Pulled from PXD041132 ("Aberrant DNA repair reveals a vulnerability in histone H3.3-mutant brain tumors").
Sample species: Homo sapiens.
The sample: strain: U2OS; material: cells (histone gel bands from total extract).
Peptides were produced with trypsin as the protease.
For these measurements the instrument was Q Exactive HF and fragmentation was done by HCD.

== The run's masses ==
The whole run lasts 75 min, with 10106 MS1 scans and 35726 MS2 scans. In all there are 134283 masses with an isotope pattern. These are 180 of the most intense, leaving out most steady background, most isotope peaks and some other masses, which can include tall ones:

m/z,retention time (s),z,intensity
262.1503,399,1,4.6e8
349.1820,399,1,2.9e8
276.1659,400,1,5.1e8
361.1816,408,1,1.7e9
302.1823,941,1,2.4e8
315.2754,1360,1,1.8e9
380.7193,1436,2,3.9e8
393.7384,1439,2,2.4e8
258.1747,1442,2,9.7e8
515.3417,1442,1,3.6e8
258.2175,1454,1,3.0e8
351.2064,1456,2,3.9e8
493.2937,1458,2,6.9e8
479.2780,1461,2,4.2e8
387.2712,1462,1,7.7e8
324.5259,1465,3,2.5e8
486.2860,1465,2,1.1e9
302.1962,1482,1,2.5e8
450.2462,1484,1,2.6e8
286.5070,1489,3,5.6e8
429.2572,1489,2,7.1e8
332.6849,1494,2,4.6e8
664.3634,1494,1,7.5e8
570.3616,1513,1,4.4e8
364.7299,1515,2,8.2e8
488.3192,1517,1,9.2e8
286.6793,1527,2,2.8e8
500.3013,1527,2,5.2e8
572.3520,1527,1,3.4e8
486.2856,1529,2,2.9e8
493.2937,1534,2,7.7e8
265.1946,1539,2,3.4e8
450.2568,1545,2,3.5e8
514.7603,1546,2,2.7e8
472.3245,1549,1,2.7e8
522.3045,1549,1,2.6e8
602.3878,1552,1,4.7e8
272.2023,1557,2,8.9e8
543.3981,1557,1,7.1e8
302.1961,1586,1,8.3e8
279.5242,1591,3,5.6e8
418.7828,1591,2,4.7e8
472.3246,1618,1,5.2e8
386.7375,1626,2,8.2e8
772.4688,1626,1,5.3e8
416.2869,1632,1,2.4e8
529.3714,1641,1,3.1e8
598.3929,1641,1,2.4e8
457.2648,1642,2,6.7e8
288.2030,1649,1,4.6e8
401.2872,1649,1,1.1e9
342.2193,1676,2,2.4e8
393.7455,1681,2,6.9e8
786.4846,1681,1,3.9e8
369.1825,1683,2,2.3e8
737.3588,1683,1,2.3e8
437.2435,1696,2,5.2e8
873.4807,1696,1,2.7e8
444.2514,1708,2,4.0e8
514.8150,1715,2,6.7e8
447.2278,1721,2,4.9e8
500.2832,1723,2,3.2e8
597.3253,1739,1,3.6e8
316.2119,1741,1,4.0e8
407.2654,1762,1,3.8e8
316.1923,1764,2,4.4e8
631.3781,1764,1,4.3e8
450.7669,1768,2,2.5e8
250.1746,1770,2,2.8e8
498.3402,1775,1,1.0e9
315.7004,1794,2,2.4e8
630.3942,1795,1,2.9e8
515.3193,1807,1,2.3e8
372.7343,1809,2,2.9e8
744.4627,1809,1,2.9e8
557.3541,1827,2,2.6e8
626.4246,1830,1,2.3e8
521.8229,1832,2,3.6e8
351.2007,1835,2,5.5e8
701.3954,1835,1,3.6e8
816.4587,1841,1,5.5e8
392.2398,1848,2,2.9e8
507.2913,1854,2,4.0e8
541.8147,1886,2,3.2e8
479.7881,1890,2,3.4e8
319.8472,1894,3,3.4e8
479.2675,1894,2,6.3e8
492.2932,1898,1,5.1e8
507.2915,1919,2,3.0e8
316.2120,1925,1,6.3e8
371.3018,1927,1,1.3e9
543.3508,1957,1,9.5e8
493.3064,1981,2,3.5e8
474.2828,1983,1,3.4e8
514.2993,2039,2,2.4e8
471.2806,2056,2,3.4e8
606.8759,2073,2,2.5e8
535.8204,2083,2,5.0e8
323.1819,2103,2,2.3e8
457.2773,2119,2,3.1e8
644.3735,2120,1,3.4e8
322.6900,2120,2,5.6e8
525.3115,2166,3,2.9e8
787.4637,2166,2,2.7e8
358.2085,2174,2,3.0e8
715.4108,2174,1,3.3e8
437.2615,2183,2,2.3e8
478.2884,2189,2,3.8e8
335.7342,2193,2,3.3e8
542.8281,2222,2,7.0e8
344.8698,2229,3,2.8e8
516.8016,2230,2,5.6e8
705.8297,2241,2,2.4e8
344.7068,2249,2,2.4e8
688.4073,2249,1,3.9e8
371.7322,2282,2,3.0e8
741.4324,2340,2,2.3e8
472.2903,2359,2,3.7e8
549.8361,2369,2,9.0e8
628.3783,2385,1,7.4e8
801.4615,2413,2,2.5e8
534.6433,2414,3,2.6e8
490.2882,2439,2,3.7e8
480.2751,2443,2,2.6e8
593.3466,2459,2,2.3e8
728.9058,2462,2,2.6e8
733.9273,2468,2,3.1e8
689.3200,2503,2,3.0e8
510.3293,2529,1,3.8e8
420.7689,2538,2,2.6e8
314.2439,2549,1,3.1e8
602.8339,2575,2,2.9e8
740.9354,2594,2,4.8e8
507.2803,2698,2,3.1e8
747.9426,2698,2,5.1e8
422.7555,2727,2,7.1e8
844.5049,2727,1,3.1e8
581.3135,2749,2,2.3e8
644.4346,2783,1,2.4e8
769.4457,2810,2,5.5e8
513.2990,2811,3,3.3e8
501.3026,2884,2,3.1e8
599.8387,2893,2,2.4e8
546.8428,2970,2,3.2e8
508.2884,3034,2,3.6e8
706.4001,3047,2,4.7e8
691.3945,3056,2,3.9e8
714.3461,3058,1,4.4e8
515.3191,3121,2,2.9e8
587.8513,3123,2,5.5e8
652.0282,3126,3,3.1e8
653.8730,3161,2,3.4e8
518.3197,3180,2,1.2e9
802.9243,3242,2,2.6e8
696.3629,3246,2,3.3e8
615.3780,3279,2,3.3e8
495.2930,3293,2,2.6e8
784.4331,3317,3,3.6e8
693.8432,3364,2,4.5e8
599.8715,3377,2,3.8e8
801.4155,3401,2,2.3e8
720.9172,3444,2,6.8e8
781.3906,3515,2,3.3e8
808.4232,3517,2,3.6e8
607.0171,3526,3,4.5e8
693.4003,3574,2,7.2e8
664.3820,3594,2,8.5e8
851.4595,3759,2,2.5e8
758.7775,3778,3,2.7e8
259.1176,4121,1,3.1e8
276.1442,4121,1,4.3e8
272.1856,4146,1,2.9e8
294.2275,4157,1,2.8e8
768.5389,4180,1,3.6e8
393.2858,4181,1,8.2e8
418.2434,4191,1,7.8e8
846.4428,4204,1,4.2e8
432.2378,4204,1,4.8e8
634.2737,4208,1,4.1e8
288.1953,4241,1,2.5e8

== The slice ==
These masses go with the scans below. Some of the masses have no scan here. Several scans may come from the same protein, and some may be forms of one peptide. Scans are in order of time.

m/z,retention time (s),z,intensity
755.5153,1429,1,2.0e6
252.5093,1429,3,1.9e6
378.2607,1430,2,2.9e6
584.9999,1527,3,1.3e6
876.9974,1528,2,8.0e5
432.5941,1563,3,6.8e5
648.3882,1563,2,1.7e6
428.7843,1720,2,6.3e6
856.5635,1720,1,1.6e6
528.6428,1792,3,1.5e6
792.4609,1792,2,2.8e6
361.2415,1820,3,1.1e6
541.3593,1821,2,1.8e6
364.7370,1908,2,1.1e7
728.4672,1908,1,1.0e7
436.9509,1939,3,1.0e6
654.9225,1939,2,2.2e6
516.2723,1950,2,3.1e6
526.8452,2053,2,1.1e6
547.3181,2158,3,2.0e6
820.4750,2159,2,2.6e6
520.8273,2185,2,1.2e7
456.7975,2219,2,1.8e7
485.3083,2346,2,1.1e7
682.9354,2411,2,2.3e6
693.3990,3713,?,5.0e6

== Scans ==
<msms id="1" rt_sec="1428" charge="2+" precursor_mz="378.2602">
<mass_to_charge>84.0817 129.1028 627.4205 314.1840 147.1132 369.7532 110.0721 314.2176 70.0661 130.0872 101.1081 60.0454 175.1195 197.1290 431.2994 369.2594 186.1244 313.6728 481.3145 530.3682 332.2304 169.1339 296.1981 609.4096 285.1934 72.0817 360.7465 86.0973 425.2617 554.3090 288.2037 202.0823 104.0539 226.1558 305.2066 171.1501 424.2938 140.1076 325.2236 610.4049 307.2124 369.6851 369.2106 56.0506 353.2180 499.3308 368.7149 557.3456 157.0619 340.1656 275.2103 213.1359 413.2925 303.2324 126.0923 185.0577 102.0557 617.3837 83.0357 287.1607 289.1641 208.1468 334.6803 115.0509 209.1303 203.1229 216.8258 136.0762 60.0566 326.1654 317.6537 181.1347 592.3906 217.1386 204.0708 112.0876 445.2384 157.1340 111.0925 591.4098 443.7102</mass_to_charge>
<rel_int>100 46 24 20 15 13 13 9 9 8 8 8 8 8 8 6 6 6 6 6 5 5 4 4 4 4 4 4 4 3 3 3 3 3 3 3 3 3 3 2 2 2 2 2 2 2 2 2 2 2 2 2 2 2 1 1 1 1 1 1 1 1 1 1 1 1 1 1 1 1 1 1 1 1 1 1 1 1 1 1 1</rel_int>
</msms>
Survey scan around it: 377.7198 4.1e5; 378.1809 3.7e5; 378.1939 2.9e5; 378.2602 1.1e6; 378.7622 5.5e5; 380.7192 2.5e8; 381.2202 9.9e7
Candidate: KPVVGKK, 0.99
Interpreted peaks: 70.0661 (Imm-P), 72.0817 (Imm-V), 84.0817 (Imm-K-NH3), 101.1081 (a1), 129.1028 (y1-H2O), 130.0872 (y1-NH3), 147.1132 (y1), 208.1468 (b2-H2O), 209.1303 (b2-NH3), 226.1558 (b2), 275.2103 (y2), 285.1934 (int(VGK)), 296.1981 (int(PVV)), 305.2066 (b6++), 307.2124 (b3-H2O), 314.2176 (y6++), 325.2236 (b3), 332.2304 (y3), 353.2180 (int(PVVG)), 369.2594 (p-H2O++), 424.2938 (b4), 431.2994 (y4), 481.3145 (b5), 530.3682 (y5), 609.4096 (b6), 627.4205 (y6)

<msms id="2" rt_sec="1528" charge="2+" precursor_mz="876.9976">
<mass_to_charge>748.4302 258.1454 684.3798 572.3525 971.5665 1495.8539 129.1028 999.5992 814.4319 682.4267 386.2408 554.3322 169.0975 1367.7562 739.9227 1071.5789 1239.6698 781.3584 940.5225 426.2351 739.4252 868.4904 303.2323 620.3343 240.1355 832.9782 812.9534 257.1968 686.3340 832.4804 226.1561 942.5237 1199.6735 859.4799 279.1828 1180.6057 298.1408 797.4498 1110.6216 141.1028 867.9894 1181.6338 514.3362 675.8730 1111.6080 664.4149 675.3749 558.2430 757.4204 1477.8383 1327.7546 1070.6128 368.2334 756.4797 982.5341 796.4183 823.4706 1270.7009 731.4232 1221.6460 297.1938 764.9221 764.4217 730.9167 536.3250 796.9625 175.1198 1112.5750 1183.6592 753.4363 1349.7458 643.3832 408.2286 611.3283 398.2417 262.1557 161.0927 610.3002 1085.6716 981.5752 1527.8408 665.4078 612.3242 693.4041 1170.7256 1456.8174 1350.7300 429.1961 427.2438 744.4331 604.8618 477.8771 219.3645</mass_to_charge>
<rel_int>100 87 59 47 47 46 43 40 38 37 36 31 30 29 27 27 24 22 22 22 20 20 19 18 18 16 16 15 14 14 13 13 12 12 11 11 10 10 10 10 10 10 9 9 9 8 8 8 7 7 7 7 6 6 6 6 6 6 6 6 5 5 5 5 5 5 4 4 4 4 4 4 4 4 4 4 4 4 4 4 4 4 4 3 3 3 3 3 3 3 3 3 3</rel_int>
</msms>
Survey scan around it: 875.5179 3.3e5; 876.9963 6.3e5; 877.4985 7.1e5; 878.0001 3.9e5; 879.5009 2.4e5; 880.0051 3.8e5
Candidate: KPAEKKPTTEEKKPAA, 0.99
Interpreted peaks: 141.1028 (int(PA-CO)), 161.0927 (y2), 169.0975 (int(PA)), 226.1561 (b2), 240.1355 (y3-H2O), 257.1968 (int(KK)), 258.1454 (y3), 279.1828 (b3-H2O), 297.1938 (b3), 298.1408 (int(PAE)), 368.2334 (y4-H2O), 386.2408 (y4), 398.2417 (a4), 408.2286 (b4-H2O), 426.2351 (b4), 429.1961 (int(PTTE)), 514.3362 (y5), 536.3250 (b5-H2O), 554.3322 (b5), 558.2430 (int(PTTEE)), 611.3283 (b11-H2O++), 620.3343 (b11++), 643.3832 (y6), 664.4149 (b6-H2O), 665.4078 (b6-NH3), 675.3749 (b12-H2O++), 675.8730 (b12-NH3++), 682.4267 (b6), 684.3798 (b12++), 686.3340 (int(PTTEEK)), 739.4252 (b13-H2O++), 739.9227 (b13-NH3++), 748.4302 (b13++), 764.4217 (y14++), 764.9221 (y14++ 13C), 796.9625 (b14++), 812.9534 (y15++), 823.4706 (b15-H2O++), 832.4804 (b15++), 832.9782 (b15++ 13C), 867.9894 (p-H2O++), 868.4904 (p-NH3++), 981.5752 (b9), 1071.5789 (y10), 1110.6216 (b10), 1199.6735 (y11), 1221.6460 (b11-H2O), 1239.6698 (b11), 1327.7546 (y12), 1349.7458 (b12-H2O), 1350.7300 (b12-NH3), 1367.7562 (b12), 1456.8174 (y13), 1477.8383 (b13-H2O), 1495.8539 (b13), 1527.8408 (y14)

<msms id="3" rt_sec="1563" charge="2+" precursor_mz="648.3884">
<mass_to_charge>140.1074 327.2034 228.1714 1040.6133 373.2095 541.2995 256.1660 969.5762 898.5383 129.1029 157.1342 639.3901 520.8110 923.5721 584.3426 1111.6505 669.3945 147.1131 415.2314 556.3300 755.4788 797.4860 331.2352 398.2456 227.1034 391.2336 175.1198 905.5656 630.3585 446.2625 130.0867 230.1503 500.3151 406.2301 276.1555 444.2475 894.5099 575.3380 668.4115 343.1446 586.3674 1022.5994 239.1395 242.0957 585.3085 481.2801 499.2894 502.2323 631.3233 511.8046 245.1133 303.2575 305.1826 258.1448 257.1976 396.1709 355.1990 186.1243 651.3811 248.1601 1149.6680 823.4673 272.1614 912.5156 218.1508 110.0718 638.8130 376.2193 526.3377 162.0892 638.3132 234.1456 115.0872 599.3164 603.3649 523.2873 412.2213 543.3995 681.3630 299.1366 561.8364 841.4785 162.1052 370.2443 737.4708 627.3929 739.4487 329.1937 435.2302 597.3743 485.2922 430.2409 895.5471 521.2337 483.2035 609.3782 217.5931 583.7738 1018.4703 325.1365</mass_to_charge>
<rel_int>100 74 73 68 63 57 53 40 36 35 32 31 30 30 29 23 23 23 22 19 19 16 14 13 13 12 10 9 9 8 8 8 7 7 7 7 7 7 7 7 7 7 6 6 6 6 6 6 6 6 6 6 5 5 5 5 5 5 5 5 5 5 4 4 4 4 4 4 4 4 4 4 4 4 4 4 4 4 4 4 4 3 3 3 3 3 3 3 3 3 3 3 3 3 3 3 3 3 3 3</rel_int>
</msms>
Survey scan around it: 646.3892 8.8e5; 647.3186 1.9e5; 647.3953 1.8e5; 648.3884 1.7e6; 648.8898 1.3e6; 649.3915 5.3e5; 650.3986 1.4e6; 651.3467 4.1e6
Candidate: K(prop)AAATKKPAPEK, 0.85 or other, 0.15
Interpreted peaks: 129.1029 (y1-H2O), 130.0867 (y1-NH3), 147.1131 (y1), 157.1342 (a1), 227.1034 (int(PE)), 228.1714 (a2), 230.1503 (int(TK)), 239.1395 (b2-NH3), 256.1660 (b2), 257.1976 (int(KK)), 258.1448 (y2-H2O), 276.1555 (y2), 327.2034 (b3), 355.1990 (y3-H2O), 370.2443 (a4), 373.2095 (y3), 398.2456 (b4), 444.2475 (y4), 481.2801 (b5-H2O), 485.2922 (y9++), 499.2894 (b5), 511.8046 (y10-H2O++), 520.8110 (y10++), 523.2873 (y5-H2O), 541.2995 (y5), 556.3300 (y11++), 575.3380 (b11++), 609.3782 (b6-H2O), 639.3901 (p-H2O++), 651.3811 (y6-H2O), 669.3945 (y6), 737.4708 (b7-H2O), 755.4788 (b7), 797.4860 (y7), 898.5383 (y8), 905.5656 (b9-H2O), 923.5721 (b9), 969.5762 (y9), 1022.5994 (y10-H2O), 1040.6133 (y10), 1111.6505 (y11), 1149.6680 (b11)

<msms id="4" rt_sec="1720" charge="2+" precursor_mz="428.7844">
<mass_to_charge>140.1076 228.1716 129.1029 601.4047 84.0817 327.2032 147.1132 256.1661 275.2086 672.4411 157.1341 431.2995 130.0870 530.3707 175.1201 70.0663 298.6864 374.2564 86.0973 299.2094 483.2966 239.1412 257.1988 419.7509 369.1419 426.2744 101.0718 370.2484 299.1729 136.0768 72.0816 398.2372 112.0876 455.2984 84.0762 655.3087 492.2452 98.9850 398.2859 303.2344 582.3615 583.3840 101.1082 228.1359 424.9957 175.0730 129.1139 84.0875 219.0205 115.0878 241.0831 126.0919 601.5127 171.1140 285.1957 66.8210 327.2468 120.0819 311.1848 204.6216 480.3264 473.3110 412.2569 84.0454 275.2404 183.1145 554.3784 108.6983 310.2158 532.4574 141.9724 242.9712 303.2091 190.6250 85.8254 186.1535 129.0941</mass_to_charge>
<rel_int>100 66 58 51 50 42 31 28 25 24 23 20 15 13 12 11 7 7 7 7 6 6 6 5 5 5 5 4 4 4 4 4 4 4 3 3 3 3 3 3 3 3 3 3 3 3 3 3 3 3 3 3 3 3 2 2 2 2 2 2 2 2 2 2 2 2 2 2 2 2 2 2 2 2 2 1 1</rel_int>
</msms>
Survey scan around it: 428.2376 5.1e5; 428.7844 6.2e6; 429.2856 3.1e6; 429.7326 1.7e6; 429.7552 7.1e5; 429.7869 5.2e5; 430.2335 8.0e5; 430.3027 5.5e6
Candidate: K(prop)AAVGVKK, 0.85 or other, 0.15
Interpreted peaks: 72.0816 (Imm-V), 84.0817 (Imm-K-NH3), 101.1082 (Imm-K), 129.1029 (y1-H2O), 130.0870 (y1-NH3), 147.1132 (y1), 157.1341 (a1), 171.1140 (int(AV)), 228.1359 (int(AVG)), 228.1716 (a2), 239.1412 (b2-NH3), 256.1661 (b2), 257.1988 (y2-H2O), 275.2086 (y2), 299.1729 (int(AAVG)), 299.2094 (a3), 327.2032 (b3), 426.2744 (b4), 431.2995 (y4), 455.2984 (a5), 483.2966 (b5), 530.3707 (y5), 582.3615 (b6), 601.4047 (y6), 672.4411 (y7)

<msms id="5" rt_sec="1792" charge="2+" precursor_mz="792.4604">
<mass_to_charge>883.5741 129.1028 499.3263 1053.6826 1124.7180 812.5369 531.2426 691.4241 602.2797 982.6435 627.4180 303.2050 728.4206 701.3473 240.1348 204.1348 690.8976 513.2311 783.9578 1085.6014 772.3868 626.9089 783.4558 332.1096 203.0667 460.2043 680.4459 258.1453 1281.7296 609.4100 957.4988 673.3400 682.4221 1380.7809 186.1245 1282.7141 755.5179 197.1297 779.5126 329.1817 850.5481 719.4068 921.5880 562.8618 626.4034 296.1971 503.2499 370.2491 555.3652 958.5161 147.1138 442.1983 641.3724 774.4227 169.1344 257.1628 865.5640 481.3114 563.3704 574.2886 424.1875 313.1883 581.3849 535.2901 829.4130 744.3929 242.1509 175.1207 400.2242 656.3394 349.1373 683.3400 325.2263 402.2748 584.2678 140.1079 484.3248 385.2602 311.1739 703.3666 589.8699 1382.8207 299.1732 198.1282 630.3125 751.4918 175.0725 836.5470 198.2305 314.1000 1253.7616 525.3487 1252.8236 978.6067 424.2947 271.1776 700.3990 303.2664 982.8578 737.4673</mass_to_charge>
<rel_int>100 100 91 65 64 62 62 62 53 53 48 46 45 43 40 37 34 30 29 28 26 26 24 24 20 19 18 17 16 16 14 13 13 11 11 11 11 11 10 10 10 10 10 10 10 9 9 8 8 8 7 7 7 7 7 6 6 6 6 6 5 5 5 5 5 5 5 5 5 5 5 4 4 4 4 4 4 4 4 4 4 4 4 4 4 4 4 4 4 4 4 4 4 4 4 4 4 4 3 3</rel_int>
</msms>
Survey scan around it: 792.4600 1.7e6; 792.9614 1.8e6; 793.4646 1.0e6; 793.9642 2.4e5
Candidate: SDEKAAVAGKKPVVGK, 0.99
Interpreted peaks: 129.1028 (y1-H2O), 147.1138 (y1), 169.1344 (int(PV-CO)), 175.0725 (a2), 186.1245 (y2-H2O), 197.1297 (int(PV)), 203.0667 (b2), 204.1348 (y2), 240.1348 (int(EK-H2O)), 242.1509 (int(AAV)), 257.1628 (int(AGK)), 258.1453 (int(EK)), 271.1776 (int(KAA)), 296.1971 (int(PVV)), 299.1732 (int(AVAG)), 303.2050 (y3), 311.1739 (int(EKA-H2O)), 313.1883 (int(AAVA)), 314.1000 (b3-H2O), 325.2263 (int(KPV)), 329.1817 (int(EKA)), 332.1096 (b3), 370.2491 (int(KAAV)), 402.2748 (y4), 424.2947 (int(KPVV)), 442.1983 (b4-H2O), 460.2043 (b4), 499.3263 (y5), 503.2499 (a5), 513.2311 (b5-H2O), 531.2426 (b5), 562.8618 (y12++), 574.2886 (a6), 584.2678 (b6-H2O), 602.2797 (b6), 626.9089 (y13++), 627.4180 (y6), 641.3724 (b13++), 682.4221 (y14-H2O++), 683.3400 (b7-H2O), 690.8976 (b14++), 691.4241 (y14++), 701.3473 (b7), 719.4068 (b15++), 744.3929 (a8), 755.5179 (y7), 772.3868 (b8), 783.4558 (p-H2O++), 783.9578 (p-NH3++), 812.5369 (y8), 829.4130 (b9), 883.5741 (y9), 957.4988 (b10), 982.6435 (y10), 1053.6826 (y11), 1085.6014 (b11), 1124.7180 (y12), 1252.8236 (y13), 1281.7296 (b13), 1380.7809 (b14)

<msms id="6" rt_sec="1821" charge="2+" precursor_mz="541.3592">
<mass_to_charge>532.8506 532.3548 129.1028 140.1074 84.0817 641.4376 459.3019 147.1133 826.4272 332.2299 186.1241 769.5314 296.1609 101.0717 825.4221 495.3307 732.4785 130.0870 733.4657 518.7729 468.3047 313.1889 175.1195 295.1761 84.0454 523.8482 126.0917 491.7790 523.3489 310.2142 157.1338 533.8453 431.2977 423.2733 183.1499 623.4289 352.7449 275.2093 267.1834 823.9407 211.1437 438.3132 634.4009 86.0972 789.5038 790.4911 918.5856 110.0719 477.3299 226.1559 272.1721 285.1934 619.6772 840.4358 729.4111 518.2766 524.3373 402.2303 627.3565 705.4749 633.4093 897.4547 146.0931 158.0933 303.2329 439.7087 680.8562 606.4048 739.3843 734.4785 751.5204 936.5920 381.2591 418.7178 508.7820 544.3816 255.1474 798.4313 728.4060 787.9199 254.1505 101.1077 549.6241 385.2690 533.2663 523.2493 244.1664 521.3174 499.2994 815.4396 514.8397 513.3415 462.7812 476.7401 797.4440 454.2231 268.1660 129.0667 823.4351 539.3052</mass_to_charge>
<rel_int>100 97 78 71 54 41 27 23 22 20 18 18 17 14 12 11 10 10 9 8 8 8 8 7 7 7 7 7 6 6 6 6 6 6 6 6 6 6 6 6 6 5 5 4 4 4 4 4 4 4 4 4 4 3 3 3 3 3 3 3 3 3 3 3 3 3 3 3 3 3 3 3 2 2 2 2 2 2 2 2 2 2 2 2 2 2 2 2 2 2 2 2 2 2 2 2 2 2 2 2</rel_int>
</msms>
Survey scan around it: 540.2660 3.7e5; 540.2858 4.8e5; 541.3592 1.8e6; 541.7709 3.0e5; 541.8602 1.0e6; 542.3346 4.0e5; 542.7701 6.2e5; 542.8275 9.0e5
Candidate: QK(prop)KPLVGKK, 0.90
Interpreted peaks: 84.0454 (Imm-Q-NH3), 84.0817 (Imm-K-NH3), 86.0972 (Imm-L/I), 101.0717 (a1), 101.1077 (Imm-K), 129.1028 (y1-H2O), 130.0870 (y1-NH3), 147.1133 (y1), 183.1499 (int(PL-CO)), 186.1241 (int(GK)), 211.1437 (int(PL)), 226.1559 (int(KP)), 275.2093 (y2), 285.1934 (a2), 295.1761 (b2-H2O), 296.1609 (b2-NH3), 310.2142 (int(PLV)), 313.1889 (b2), 332.2299 (y3), 385.2690 (y7++), 423.2733 (b3-H2O), 431.2977 (y4), 459.3019 (b8-H2O++), 468.3047 (b8++), 477.3299 (y8++), 495.3307 (int(PLVGK)), 532.3548 (p-H2O++), 532.8506 (p-NH3++), 544.3816 (y5), 633.4093 (b5-H2O), 634.4009 (b5-NH3), 641.4376 (y6), 732.4785 (b6-H2O), 733.4657 (b6-NH3), 769.5314 (y7), 789.5038 (b7-H2O), 790.4911 (b7-NH3), 918.5856 (b8-NH3)

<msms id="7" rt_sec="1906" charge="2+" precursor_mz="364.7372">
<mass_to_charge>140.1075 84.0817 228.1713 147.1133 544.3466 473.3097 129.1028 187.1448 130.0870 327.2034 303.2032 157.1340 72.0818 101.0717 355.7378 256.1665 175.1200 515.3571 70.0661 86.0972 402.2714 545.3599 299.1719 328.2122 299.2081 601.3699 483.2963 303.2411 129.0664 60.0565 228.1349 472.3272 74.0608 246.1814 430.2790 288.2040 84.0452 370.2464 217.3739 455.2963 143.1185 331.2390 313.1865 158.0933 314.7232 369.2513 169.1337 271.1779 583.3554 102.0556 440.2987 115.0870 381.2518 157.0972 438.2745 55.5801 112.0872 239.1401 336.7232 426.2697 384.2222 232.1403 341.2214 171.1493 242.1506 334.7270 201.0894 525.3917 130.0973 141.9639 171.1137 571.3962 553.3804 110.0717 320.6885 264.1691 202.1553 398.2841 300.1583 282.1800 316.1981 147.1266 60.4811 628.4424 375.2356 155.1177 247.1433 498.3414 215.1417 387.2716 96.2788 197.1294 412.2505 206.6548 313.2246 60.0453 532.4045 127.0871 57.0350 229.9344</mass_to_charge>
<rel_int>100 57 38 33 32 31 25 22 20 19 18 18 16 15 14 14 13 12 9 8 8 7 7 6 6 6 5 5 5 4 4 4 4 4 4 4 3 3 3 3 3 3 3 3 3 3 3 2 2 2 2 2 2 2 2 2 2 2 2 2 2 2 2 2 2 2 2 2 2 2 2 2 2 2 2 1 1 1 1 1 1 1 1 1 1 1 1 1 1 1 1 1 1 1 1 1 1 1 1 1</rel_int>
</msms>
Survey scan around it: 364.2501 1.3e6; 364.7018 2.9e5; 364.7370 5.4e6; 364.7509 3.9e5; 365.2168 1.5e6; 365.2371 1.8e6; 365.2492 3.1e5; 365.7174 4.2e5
Against scan 4, the neutral mass is about 128.09 Da lighter. Recurring here: scan 4's b2, b3, b4, b5 and y1. Shifted by that mass: scan 4's y4 to 303.2032 (y3 here), y5 to 402.2714 (y4 here), y6 to 473.3097 (y5 here), y7 to 544.3466 (y6 here).
Candidate: K(prop)AAVGVK, 0.85 or other, 0.15
Interpreted peaks: 72.0818 (Imm-V), 84.0817 (Imm-K-NH3), 129.1028 (y1-H2O), 130.0870 (y1-NH3), 147.1133 (y1), 157.1340 (a1), 228.1349 (int(AVG)), 228.1713 (a2), 239.1401 (b2-NH3), 242.1506 (b5++), 246.1814 (y2), 256.1665 (b2), 299.1719 (int(AAVG)), 299.2081 (a3), 303.2032 (y3), 327.2034 (b3), 402.2714 (y4), 426.2697 (b4), 455.2963 (a5), 473.3097 (y5), 483.2963 (b5), 544.3466 (y6)

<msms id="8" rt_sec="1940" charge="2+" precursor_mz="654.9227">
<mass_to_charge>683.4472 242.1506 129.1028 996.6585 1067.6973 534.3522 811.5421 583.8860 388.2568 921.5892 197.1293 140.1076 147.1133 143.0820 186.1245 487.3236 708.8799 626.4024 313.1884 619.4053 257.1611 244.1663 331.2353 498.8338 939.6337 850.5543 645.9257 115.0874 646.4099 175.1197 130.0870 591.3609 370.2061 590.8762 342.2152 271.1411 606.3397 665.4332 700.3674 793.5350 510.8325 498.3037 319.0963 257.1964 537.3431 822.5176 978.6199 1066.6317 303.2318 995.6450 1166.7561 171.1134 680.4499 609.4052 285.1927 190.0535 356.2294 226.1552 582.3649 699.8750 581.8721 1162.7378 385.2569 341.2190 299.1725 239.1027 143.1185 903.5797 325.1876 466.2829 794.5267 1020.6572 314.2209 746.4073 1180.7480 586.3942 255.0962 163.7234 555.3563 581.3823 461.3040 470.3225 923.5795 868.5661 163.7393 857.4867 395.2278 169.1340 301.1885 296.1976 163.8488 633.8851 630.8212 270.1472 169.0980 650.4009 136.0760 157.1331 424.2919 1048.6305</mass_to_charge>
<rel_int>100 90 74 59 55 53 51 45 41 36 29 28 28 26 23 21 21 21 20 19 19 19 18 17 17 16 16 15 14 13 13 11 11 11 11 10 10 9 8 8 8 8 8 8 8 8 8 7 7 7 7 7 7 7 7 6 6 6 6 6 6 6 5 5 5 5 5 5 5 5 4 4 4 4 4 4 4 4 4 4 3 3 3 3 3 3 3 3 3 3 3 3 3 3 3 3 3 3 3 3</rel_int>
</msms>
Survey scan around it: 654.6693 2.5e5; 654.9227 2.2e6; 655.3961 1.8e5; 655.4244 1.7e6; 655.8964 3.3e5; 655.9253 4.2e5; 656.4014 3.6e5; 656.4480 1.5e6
Against scan 1, this peptide measures about 553.32 Da heavier. The peaks in common include scan 1's y1. Shifted by that mass, divided by the ion's charge: scan 1's b6 to 1162.7378 (b12 here), b6++ to 581.8721 (b12++ here).
Candidate: AAVAGKKPVVGK(prop)K, 0.90
Interpreted peaks: 115.0874 (a2), 129.1028 (y1-H2O), 130.0870 (y1-NH3), 143.0820 (b2), 143.1185 (int(AV-CO)), 147.1133 (y1), 169.1340 (int(PV-CO)), 171.1134 (int(AV)), 186.1245 (int(GK)), 197.1293 (int(PV)), 226.1552 (int(KP)), 242.1506 (b3), 257.1611 (int(AGK)), 257.1964 (int(KK)), 285.1927 (a4), 296.1976 (int(PVV)), 299.1725 (int(AVAG)), 313.1884 (b4), 314.2209 (int(GKK)), 331.2353 (y2), 341.2190 (int(VGK(prop))), 342.2152 (a5), 356.2294 (int(VAGK)), 370.2061 (b5), 385.2569 (int(AGKK)), 388.2568 (y3), 424.2919 (int(KPVV)), 461.3040 (b10++), 470.3225 (y8++), 487.3236 (y4), 498.3037 (b6), 498.8338 (y9++), 534.3522 (y10++), 537.3431 (int(PVVGK(prop))), 581.8721 (b12++), 583.8860 (y11++), 586.3942 (y5), 619.4053 (y12++), 626.4024 (b7), 646.4099 (p-NH3++), 683.4472 (y6), 794.5267 (a9), 811.5421 (y7), 822.5176 (b9), 903.5797 (b10-H2O), 921.5892 (b10), 939.6337 (y8), 978.6199 (b11), 996.6585 (y9), 1067.6973 (y10), 1162.7378 (b12), 1166.7561 (y11)

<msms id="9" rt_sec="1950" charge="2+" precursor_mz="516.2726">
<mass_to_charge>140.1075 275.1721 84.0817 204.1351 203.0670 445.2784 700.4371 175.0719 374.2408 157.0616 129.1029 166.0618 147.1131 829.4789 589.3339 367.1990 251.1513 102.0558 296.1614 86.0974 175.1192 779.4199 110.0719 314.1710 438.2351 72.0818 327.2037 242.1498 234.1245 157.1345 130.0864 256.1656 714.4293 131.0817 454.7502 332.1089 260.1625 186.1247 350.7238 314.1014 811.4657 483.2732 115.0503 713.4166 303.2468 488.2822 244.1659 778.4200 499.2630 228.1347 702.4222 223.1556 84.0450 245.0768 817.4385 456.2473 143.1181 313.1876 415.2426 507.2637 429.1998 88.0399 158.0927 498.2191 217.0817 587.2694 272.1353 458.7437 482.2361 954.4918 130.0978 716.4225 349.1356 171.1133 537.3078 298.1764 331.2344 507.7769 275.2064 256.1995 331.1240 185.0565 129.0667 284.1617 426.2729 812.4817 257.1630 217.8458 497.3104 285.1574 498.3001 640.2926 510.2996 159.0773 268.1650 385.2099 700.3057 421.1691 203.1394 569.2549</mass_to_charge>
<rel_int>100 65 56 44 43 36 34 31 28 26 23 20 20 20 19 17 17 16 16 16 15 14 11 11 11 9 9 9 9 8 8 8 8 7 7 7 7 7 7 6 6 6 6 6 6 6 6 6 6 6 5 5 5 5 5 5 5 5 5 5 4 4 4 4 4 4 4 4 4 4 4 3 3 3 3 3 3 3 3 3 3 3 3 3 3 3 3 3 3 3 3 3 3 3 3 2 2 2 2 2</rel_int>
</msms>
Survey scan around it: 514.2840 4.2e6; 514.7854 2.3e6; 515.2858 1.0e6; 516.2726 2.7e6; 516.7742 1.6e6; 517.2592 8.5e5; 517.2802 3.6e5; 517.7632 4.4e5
Compared with scan 5, this peptide measures about 552.38 Da lighter. Recurring here: scan 5's b2, b3, y1 and y2. Shifted by that mass, divided by the ion's charge: that scan's y13 to 700.4371 (y7 here), y13++ to 350.7238 (y7++ here), y14++ to 415.2426 (y8++ here).
Candidate: SDEK(prop)AAVAGK, 0.90
Interpreted peaks: 72.0818 (Imm-V), 84.0450 (Imm-E-H2O), 84.0817 (Imm-K-NH3), 88.0399 (Imm-D), 102.0558 (Imm-E), 129.1029 (y1-H2O), 130.0864 (y1-NH3), 147.1131 (y1), 175.0719 (a2), 185.0565 (b2-H2O), 186.1247 (y2-H2O), 203.0670 (b2), 204.1351 (y2), 228.1347 (int(VAG)), 242.1498 (int(AAV)), 257.1630 (y3-H2O), 275.1721 (y3), 313.1876 (int(AAVA)), 314.1014 (b3-H2O), 327.2037 (int(K(prop)AA)), 332.1089 (b3), 350.7238 (y7++), 367.1990 (int(EK(prop)A-H2O)), 374.2408 (y4), 385.2099 (int(EK(prop)A)), 415.2426 (y8++), 426.2729 (int(K(prop)AAV)), 429.1998 (int(DEK(prop))), 445.2784 (y5), 456.2473 (int(EK(prop)AA)), 498.2191 (b4-H2O), 507.2637 (p-H2O++), 569.2549 (b5-H2O), 587.2694 (b5), 640.2926 (b6-H2O), 700.4371 (y7), 811.4657 (y8-H2O), 829.4789 (y8)

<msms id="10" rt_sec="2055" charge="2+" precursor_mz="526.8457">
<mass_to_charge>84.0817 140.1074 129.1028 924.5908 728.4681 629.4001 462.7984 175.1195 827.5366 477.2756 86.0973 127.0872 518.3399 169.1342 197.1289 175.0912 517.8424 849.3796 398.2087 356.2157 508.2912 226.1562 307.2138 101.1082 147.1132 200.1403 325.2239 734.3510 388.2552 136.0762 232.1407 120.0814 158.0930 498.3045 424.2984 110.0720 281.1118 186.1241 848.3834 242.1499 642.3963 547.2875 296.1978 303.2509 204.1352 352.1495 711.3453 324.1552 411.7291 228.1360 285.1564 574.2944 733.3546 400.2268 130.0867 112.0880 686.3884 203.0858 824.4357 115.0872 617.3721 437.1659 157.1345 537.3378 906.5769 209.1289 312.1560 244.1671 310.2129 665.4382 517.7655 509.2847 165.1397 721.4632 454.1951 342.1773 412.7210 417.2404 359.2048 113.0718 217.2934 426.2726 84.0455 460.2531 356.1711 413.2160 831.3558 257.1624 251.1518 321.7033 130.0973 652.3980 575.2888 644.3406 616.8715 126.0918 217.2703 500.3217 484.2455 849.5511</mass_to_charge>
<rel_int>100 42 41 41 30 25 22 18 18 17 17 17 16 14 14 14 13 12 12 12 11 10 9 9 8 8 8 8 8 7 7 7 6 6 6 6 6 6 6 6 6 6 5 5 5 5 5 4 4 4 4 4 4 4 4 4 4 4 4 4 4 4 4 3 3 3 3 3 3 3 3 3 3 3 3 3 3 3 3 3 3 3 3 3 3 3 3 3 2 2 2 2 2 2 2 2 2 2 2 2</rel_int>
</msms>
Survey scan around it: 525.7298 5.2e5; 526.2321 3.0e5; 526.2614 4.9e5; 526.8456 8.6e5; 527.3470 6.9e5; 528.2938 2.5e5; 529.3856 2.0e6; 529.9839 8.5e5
Relative to scan 1, the neutral mass is about 297.17 Da heavier. The peaks in common include scan 1's b2, b3, b4 and y1. Shifted by that mass: that scan's b6 to 906.5769 (b8 here), y3 to 629.4001 (y5 here), y4 to 728.4681 (y6 here), y5 to 827.5366 (y7 here), y6 to 924.5908 (y8 here).
Candidate: KPVVGK(prop)K(prop)GK, 0.85 or other, 0.15
Interpreted peaks: 84.0817 (Imm-K-NH3), 101.1082 (a1), 129.1028 (y1-H2O), 130.0867 (y1-NH3), 147.1132 (y1), 186.1241 (y2-H2O), 204.1352 (y2), 209.1289 (b2-NH3), 226.1562 (b2), 296.1978 (int(PVV)), 307.2138 (b3-H2O), 325.2239 (b3), 388.2552 (y3), 424.2984 (b4), 426.2726 (int(GK(prop)K(prop))), 462.7984 (y8++), 517.8424 (p-H2O++), 518.3399 (p-H2O++ 13C), 537.3378 (int(PVVGK(prop))), 629.4001 (y5), 665.4382 (b6), 721.4632 (int(PVVGK(prop)K(prop))), 728.4681 (y6), 827.5366 (y7), 849.5511 (b7), 906.5769 (b8), 924.5908 (y8)

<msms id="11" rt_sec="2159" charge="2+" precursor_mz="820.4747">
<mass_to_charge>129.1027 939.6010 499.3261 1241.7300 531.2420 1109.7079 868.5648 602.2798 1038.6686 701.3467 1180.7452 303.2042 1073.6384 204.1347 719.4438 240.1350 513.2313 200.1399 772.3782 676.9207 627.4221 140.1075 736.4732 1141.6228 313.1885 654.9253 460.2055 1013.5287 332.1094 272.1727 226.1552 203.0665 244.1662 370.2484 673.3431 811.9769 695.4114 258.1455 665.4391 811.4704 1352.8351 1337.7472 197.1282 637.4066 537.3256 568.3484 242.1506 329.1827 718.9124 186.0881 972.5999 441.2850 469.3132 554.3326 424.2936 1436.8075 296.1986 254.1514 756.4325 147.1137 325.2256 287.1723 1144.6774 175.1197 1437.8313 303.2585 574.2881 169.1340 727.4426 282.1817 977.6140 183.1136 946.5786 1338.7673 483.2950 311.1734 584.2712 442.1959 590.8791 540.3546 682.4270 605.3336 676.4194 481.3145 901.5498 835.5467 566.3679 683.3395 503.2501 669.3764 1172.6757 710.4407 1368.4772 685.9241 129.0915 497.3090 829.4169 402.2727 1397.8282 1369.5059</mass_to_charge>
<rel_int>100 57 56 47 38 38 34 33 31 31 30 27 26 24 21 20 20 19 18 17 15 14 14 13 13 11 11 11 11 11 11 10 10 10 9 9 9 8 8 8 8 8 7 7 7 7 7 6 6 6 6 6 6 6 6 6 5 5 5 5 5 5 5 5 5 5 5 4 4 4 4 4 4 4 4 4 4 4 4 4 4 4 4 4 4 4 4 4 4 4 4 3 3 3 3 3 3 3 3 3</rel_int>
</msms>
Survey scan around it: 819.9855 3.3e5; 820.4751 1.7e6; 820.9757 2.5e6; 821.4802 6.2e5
Against scan 5, the neutral mass is about 56.03 Da heavier. Shared peaks include scan 5's b7, b8, y1, y2, y3, y4, y5 and y6. Shifted by that mass, divided by the ion's charge: that scan's b10 to 1013.5287, b11 to 1141.6228, b13 to 1337.7472, b13++ to 669.3764, b14 to 1436.8075.
Candidate: SDEKAAVAGK(prop)KPVVGK, 0.90
Interpreted peaks: 129.1027 (y1-H2O), 147.1137 (y1), 169.1340 (int(PV-CO)), 197.1282 (int(PV)), 200.1399 (int(KA)), 203.0665 (b2), 204.1347 (y2), 226.1552 (int(KP)), 240.1350 (int(EK-H2O)), 242.1506 (int(GK(prop))), 258.1455 (int(EK)), 296.1986 (int(PVV)), 303.2042 (y3), 311.1734 (int(EKA-H2O)), 313.1885 (int(AGK(prop))), 325.2256 (int(KPV)), 329.1827 (int(EKA)), 332.1094 (b3), 370.2484 (int(GK(prop)K)), 402.2727 (y4), 424.2936 (int(KPVV)), 441.2850 (int(AGK(prop)K)), 442.1959 (b4-H2O), 460.2055 (b4), 499.3261 (y5), 503.2501 (a5), 513.2313 (b5-H2O), 531.2420 (b5), 574.2881 (a6), 584.2712 (b6-H2O), 590.8791 (y12++), 602.2798 (b6), 627.4221 (y6), 654.9253 (y13++), 669.3764 (b13++), 683.3395 (b7-H2O), 701.3467 (b7), 710.4407 (y14-H2O++), 718.9124 (b14++), 719.4438 (y14++), 772.3782 (b8), 811.4704 (p-H2O++), 811.9769 (p-H2O++ 13C), 868.5648 (y8), 939.6010 (y9), 1013.5287 (b10), 1038.6686 (y10), 1109.7079 (y11), 1141.6228 (b11), 1180.7452 (y12), 1337.7472 (b13), 1436.8075 (b14)

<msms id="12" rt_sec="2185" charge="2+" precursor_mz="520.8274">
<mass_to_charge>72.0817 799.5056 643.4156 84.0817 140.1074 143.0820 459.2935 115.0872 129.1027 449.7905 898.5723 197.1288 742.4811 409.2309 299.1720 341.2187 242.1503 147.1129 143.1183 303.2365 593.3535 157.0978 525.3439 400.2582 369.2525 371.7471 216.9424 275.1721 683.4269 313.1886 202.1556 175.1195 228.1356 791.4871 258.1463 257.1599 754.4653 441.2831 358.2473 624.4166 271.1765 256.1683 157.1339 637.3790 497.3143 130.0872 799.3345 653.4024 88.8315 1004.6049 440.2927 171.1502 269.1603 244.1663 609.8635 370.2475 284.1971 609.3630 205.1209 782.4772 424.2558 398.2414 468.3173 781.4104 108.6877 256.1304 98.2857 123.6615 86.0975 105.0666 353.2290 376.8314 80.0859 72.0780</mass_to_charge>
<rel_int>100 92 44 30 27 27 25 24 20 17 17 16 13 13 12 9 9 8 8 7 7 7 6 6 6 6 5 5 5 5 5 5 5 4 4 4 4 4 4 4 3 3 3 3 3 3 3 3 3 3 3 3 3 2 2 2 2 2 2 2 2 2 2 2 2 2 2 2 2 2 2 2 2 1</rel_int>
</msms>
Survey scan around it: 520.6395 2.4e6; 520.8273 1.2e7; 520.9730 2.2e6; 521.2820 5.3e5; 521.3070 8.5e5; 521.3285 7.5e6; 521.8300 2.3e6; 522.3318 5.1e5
Candidate: AAVGVK(prop)K(prop)QK, 0.90
Interpreted peaks: 72.0817 (Imm-V), 84.0817 (Imm-K-NH3), 115.0872 (a2), 129.1027 (y1-H2O), 130.0872 (y1-NH3), 143.0820 (b2), 147.1129 (y1), 157.0978 (int(VG)), 228.1356 (int(AVG)), 242.1503 (b3), 256.1683 (int(VGV)), 257.1599 (y2-H2O), 258.1463 (y2-NH3), 271.1765 (a4), 275.1721 (y2), 284.1971 (int(VK(prop))), 299.1720 (b4), 313.1886 (int(K(prop)Q)), 341.2187 (int(GVK(prop))), 369.2525 (int(K(prop)K(prop))), 370.2475 (a5), 371.7471 (y5++), 398.2414 (b5), 400.2582 (y6++), 441.2831 (y3-H2O), 449.7905 (y7++), 459.2935 (y3), 468.3173 (int(VK(prop)K(prop))), 525.3439 (int(GVK(prop)K(prop))), 643.4156 (y4), 742.4811 (y5), 782.4772 (y6-NH3), 799.5056 (y6), 898.5723 (y7)

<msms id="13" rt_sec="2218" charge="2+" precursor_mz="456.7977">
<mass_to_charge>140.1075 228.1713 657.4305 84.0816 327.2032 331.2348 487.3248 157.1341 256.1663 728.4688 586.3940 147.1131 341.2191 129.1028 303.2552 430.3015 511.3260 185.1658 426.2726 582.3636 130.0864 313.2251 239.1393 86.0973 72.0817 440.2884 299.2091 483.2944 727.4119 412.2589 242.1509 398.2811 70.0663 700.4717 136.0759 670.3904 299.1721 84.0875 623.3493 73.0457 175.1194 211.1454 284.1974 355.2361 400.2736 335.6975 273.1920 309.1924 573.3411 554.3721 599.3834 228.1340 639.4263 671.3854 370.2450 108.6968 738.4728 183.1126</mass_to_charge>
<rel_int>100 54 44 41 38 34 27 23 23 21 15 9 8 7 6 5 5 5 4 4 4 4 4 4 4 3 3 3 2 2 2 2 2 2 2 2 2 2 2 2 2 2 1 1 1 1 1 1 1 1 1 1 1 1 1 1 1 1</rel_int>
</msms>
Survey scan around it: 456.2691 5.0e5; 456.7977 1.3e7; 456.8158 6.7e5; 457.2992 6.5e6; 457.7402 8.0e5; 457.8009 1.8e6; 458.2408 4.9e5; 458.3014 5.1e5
Compared with scan 4, the neutral mass is about 56.03 Da heavier. Shared peaks include that scan's b2, b3, b4, b5, b6 and y1. Moved by the same mass: that scan's y2 to 331.2348, y4 to 487.3248, y5 to 586.3940, y6 to 657.4305, y7 to 728.4688.
Candidate: K(prop)AAVGVK(prop)K, 0.80 or (prop)-KAAVGVK(prop)K, 0.05
Localization is not certain.
Interpreted peaks under the best match: 72.0817 (Imm-V), 84.0816 (Imm-K-NH3), 129.1028 (y1-H2O), 130.0864 (y1-NH3), 147.1131 (y1), 157.1341 (a1), 228.1340 (int(AVG)), 228.1713 (a2), 239.1393 (b2-NH3), 242.1509 (b5++), 256.1663 (b2), 284.1974 (int(VK(prop))), 299.1721 (int(AAVG)), 299.2091 (a3), 309.1924 (b3-H2O), 313.2251 (y2-H2O), 327.2032 (b3), 331.2348 (y2), 341.2191 (int(GVK(prop))), 426.2726 (b4), 430.3015 (y3), 440.2884 (int(VGVK(prop))), 483.2944 (b5), 487.3248 (y4), 582.3636 (b6), 586.3940 (y5), 657.4305 (y6), 728.4688 (y7)

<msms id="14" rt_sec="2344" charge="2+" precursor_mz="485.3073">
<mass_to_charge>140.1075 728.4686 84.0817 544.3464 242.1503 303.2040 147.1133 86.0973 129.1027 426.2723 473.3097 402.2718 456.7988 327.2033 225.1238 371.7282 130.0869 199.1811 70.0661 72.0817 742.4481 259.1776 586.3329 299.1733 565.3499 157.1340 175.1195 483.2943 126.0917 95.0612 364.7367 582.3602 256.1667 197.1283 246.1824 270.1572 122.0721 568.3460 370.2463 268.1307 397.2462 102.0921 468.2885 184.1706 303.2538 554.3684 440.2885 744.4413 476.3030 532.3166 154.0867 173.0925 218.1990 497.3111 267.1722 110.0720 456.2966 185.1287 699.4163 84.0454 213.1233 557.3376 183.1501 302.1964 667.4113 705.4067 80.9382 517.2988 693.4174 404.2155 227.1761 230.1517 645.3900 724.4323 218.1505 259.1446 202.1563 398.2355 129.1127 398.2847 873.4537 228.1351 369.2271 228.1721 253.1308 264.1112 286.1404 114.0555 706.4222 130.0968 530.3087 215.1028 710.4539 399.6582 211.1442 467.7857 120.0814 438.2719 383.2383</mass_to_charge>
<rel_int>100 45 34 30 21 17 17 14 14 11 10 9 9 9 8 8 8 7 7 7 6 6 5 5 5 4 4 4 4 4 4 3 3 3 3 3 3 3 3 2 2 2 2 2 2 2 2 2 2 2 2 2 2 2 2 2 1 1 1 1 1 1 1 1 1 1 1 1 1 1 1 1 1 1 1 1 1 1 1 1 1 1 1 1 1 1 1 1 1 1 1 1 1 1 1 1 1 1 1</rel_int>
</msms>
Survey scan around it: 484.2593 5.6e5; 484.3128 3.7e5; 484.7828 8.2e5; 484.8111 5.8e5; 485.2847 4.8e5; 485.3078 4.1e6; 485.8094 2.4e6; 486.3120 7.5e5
Relative to scan 7, the neutral mass is about 241.14 Da heavier. The peaks in common include that scan's y1, y2, y3, y4, y5 and y6. Moved by the same mass: scan 7's b2 to 497.3111 (b4 here), b3 to 568.3460 (b5 here), b4 to 667.4113 (b6 here), b5 to 724.4323 (b7 here).
Candidate: GK(prop)K(prop)AAVGVK, 0.90
Interpreted peaks: 72.0817 (Imm-V), 84.0817 (Imm-K-NH3), 129.1027 (y1-H2O), 130.0869 (y1-NH3), 147.1133 (y1), 225.1238 (b2-NH3), 228.1351 (int(AVG)), 228.1721 (y2-H2O), 242.1503 (b2), 246.1824 (y2), 256.1667 (int(VGV)), 299.1733 (int(AAVG)), 303.2040 (y3), 327.2033 (int(K(prop)AA)), 364.7367 (y7++), 402.2718 (y4), 426.2723 (b3), 440.2885 (int(K(prop)K(prop)A)), 456.7988 (y8++), 473.3097 (y5), 476.3030 (p-H2O++), 497.3111 (b4), 544.3464 (y6), 568.3460 (b5), 667.4113 (b6), 706.4222 (b7-H2O), 724.4323 (b7), 728.4686 (y7)

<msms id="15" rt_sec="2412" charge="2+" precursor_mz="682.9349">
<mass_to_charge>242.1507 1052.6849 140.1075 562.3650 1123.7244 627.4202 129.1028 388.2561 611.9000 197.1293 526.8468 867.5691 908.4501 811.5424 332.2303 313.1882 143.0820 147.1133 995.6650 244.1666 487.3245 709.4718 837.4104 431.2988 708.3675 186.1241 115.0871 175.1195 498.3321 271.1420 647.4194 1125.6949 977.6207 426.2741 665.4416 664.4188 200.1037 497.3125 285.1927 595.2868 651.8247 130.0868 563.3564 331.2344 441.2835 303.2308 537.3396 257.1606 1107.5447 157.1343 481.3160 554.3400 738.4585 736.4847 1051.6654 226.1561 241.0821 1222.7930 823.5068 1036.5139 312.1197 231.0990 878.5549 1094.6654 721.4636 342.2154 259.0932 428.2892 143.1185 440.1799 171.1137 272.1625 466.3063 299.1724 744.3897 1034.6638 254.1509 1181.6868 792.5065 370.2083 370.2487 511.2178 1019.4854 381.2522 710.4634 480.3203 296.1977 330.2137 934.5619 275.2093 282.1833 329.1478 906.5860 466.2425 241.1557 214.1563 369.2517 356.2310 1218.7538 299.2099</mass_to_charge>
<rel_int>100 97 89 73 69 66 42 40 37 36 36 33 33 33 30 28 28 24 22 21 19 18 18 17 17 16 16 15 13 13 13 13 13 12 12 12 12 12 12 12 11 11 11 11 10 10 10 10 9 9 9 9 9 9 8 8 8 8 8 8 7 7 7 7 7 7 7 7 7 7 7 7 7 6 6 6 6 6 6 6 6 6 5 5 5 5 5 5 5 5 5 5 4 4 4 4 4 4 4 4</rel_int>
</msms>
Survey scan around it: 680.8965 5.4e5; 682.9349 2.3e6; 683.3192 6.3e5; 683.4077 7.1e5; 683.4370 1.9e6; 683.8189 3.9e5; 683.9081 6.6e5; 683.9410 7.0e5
Relative to scan 8, the neutral mass is about 56.02 Da heavier. The peaks in common include scan 8's b2, b3, b4, b5, y1 and y7. Shifted by that mass, divided by the ion's charge: that scan's b12 to 1218.7538, y8 to 995.6650, y8++ to 498.3321, y9 to 1052.6849, y9++ to 526.8468.
Candidate: AAVAGK(prop)K(prop)PVVGKK, 0.55 or AAVAGK(prop)KPVVGK(prop)K, 0.25 or AAVAGKK(prop)PVVGK(prop)K, 0.10
Localization is not certain.
Interpreted peaks under the best match: 115.0871 (a2), 129.1028 (y1-H2O), 130.0868 (y1-NH3), 143.0820 (b2), 143.1185 (int(AV-CO)), 147.1133 (y1), 171.1137 (int(AV)), 186.1241 (int(GK)), 197.1293 (int(PV)), 214.1563 (a3), 242.1507 (b3), 275.2093 (y2), 282.1833 (int(K(prop)P)), 285.1927 (a4), 296.1977 (int(PVV)), 299.1724 (int(AVAG)), 313.1882 (b4), 332.2303 (y3), 342.2154 (a5), 369.2517 (int(K(prop)K(prop))), 370.2083 (b5), 381.2522 (int(K(prop)PV)), 426.2741 (int(GK(prop)K(prop))), 431.2988 (y4), 466.3063 (int(K(prop)K(prop)P)), 480.3203 (int(K(prop)PVV)), 481.3160 (int(PVVGK)), 497.3125 (int(AGK(prop)K(prop))), 498.3321 (y8++), 526.8468 (y9++), 562.3650 (y10++), 611.9000 (y11++), 627.4202 (y6), 647.4194 (y12++), 710.4634 (a7), 738.4585 (b7), 811.5424 (y7), 995.6650 (y8), 1052.6849 (y9), 1123.7244 (y10), 1218.7538 (b12), 1222.7930 (y11)

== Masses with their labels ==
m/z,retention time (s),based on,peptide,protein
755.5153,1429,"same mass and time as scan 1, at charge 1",KPVVGKK,RPL4
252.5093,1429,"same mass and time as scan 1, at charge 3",KPVVGKK,RPL4
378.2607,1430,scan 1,KPVVGKK,RPL4
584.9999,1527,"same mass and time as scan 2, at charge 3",KPAEKKPTTEEKKPAA,RPL4
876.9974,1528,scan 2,KPAEKKPTTEEKKPAA,RPL4
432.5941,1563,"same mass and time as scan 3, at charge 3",K(prop)AAATKKPAPEK,RPL4
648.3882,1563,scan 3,K(prop)AAATKKPAPEK,RPL4
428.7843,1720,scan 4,K(prop)AAVGVKK,RPL4
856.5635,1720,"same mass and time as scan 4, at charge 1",K(prop)AAVGVKK,RPL4
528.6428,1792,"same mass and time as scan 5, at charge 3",SDEKAAVAGKKPVVGK,RPL4
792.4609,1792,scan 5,SDEKAAVAGKKPVVGK,RPL4
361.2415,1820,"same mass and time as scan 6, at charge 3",QK(prop)KPLVGKK,RPL4
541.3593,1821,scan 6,QK(prop)KPLVGKK,RPL4
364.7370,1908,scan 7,K(prop)AAVGVK,RPL4
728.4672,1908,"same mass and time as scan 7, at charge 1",K(prop)AAVGVK,RPL4
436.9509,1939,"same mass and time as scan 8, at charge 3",AAVAGKKPVVGK(prop)K,RPL4
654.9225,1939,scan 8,AAVAGKKPVVGK(prop)K,RPL4
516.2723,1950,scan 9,SDEK(prop)AAVAGK,RPL4
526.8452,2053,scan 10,KPVVGK(prop)K(prop)GK,RPL4
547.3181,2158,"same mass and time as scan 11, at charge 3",SDEKAAVAGK(prop)KPVVGK,RPL4
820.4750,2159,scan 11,SDEKAAVAGK(prop)KPVVGK,RPL4
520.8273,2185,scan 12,AAVGVK(prop)K(prop)QK,RPL4
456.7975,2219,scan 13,K(prop)AAVGVK(prop)K (site uncertain),RPL4
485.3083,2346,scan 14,GK(prop)K(prop)AAVGVK,RPL4
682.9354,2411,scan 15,AAVAGK(prop)K(prop)PVVGKK (site uncertain),RPL4
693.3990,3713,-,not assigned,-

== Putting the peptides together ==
- Scans 1, 2, 3, 4, 5, 6, 7, 8, 9, 10, 11, 12, 13, 14 and 15: 12 peptides of Large ribosomal subunit protein uL4 (RPL4, P36578). These scans cover residues 365-427 of its 427 residues.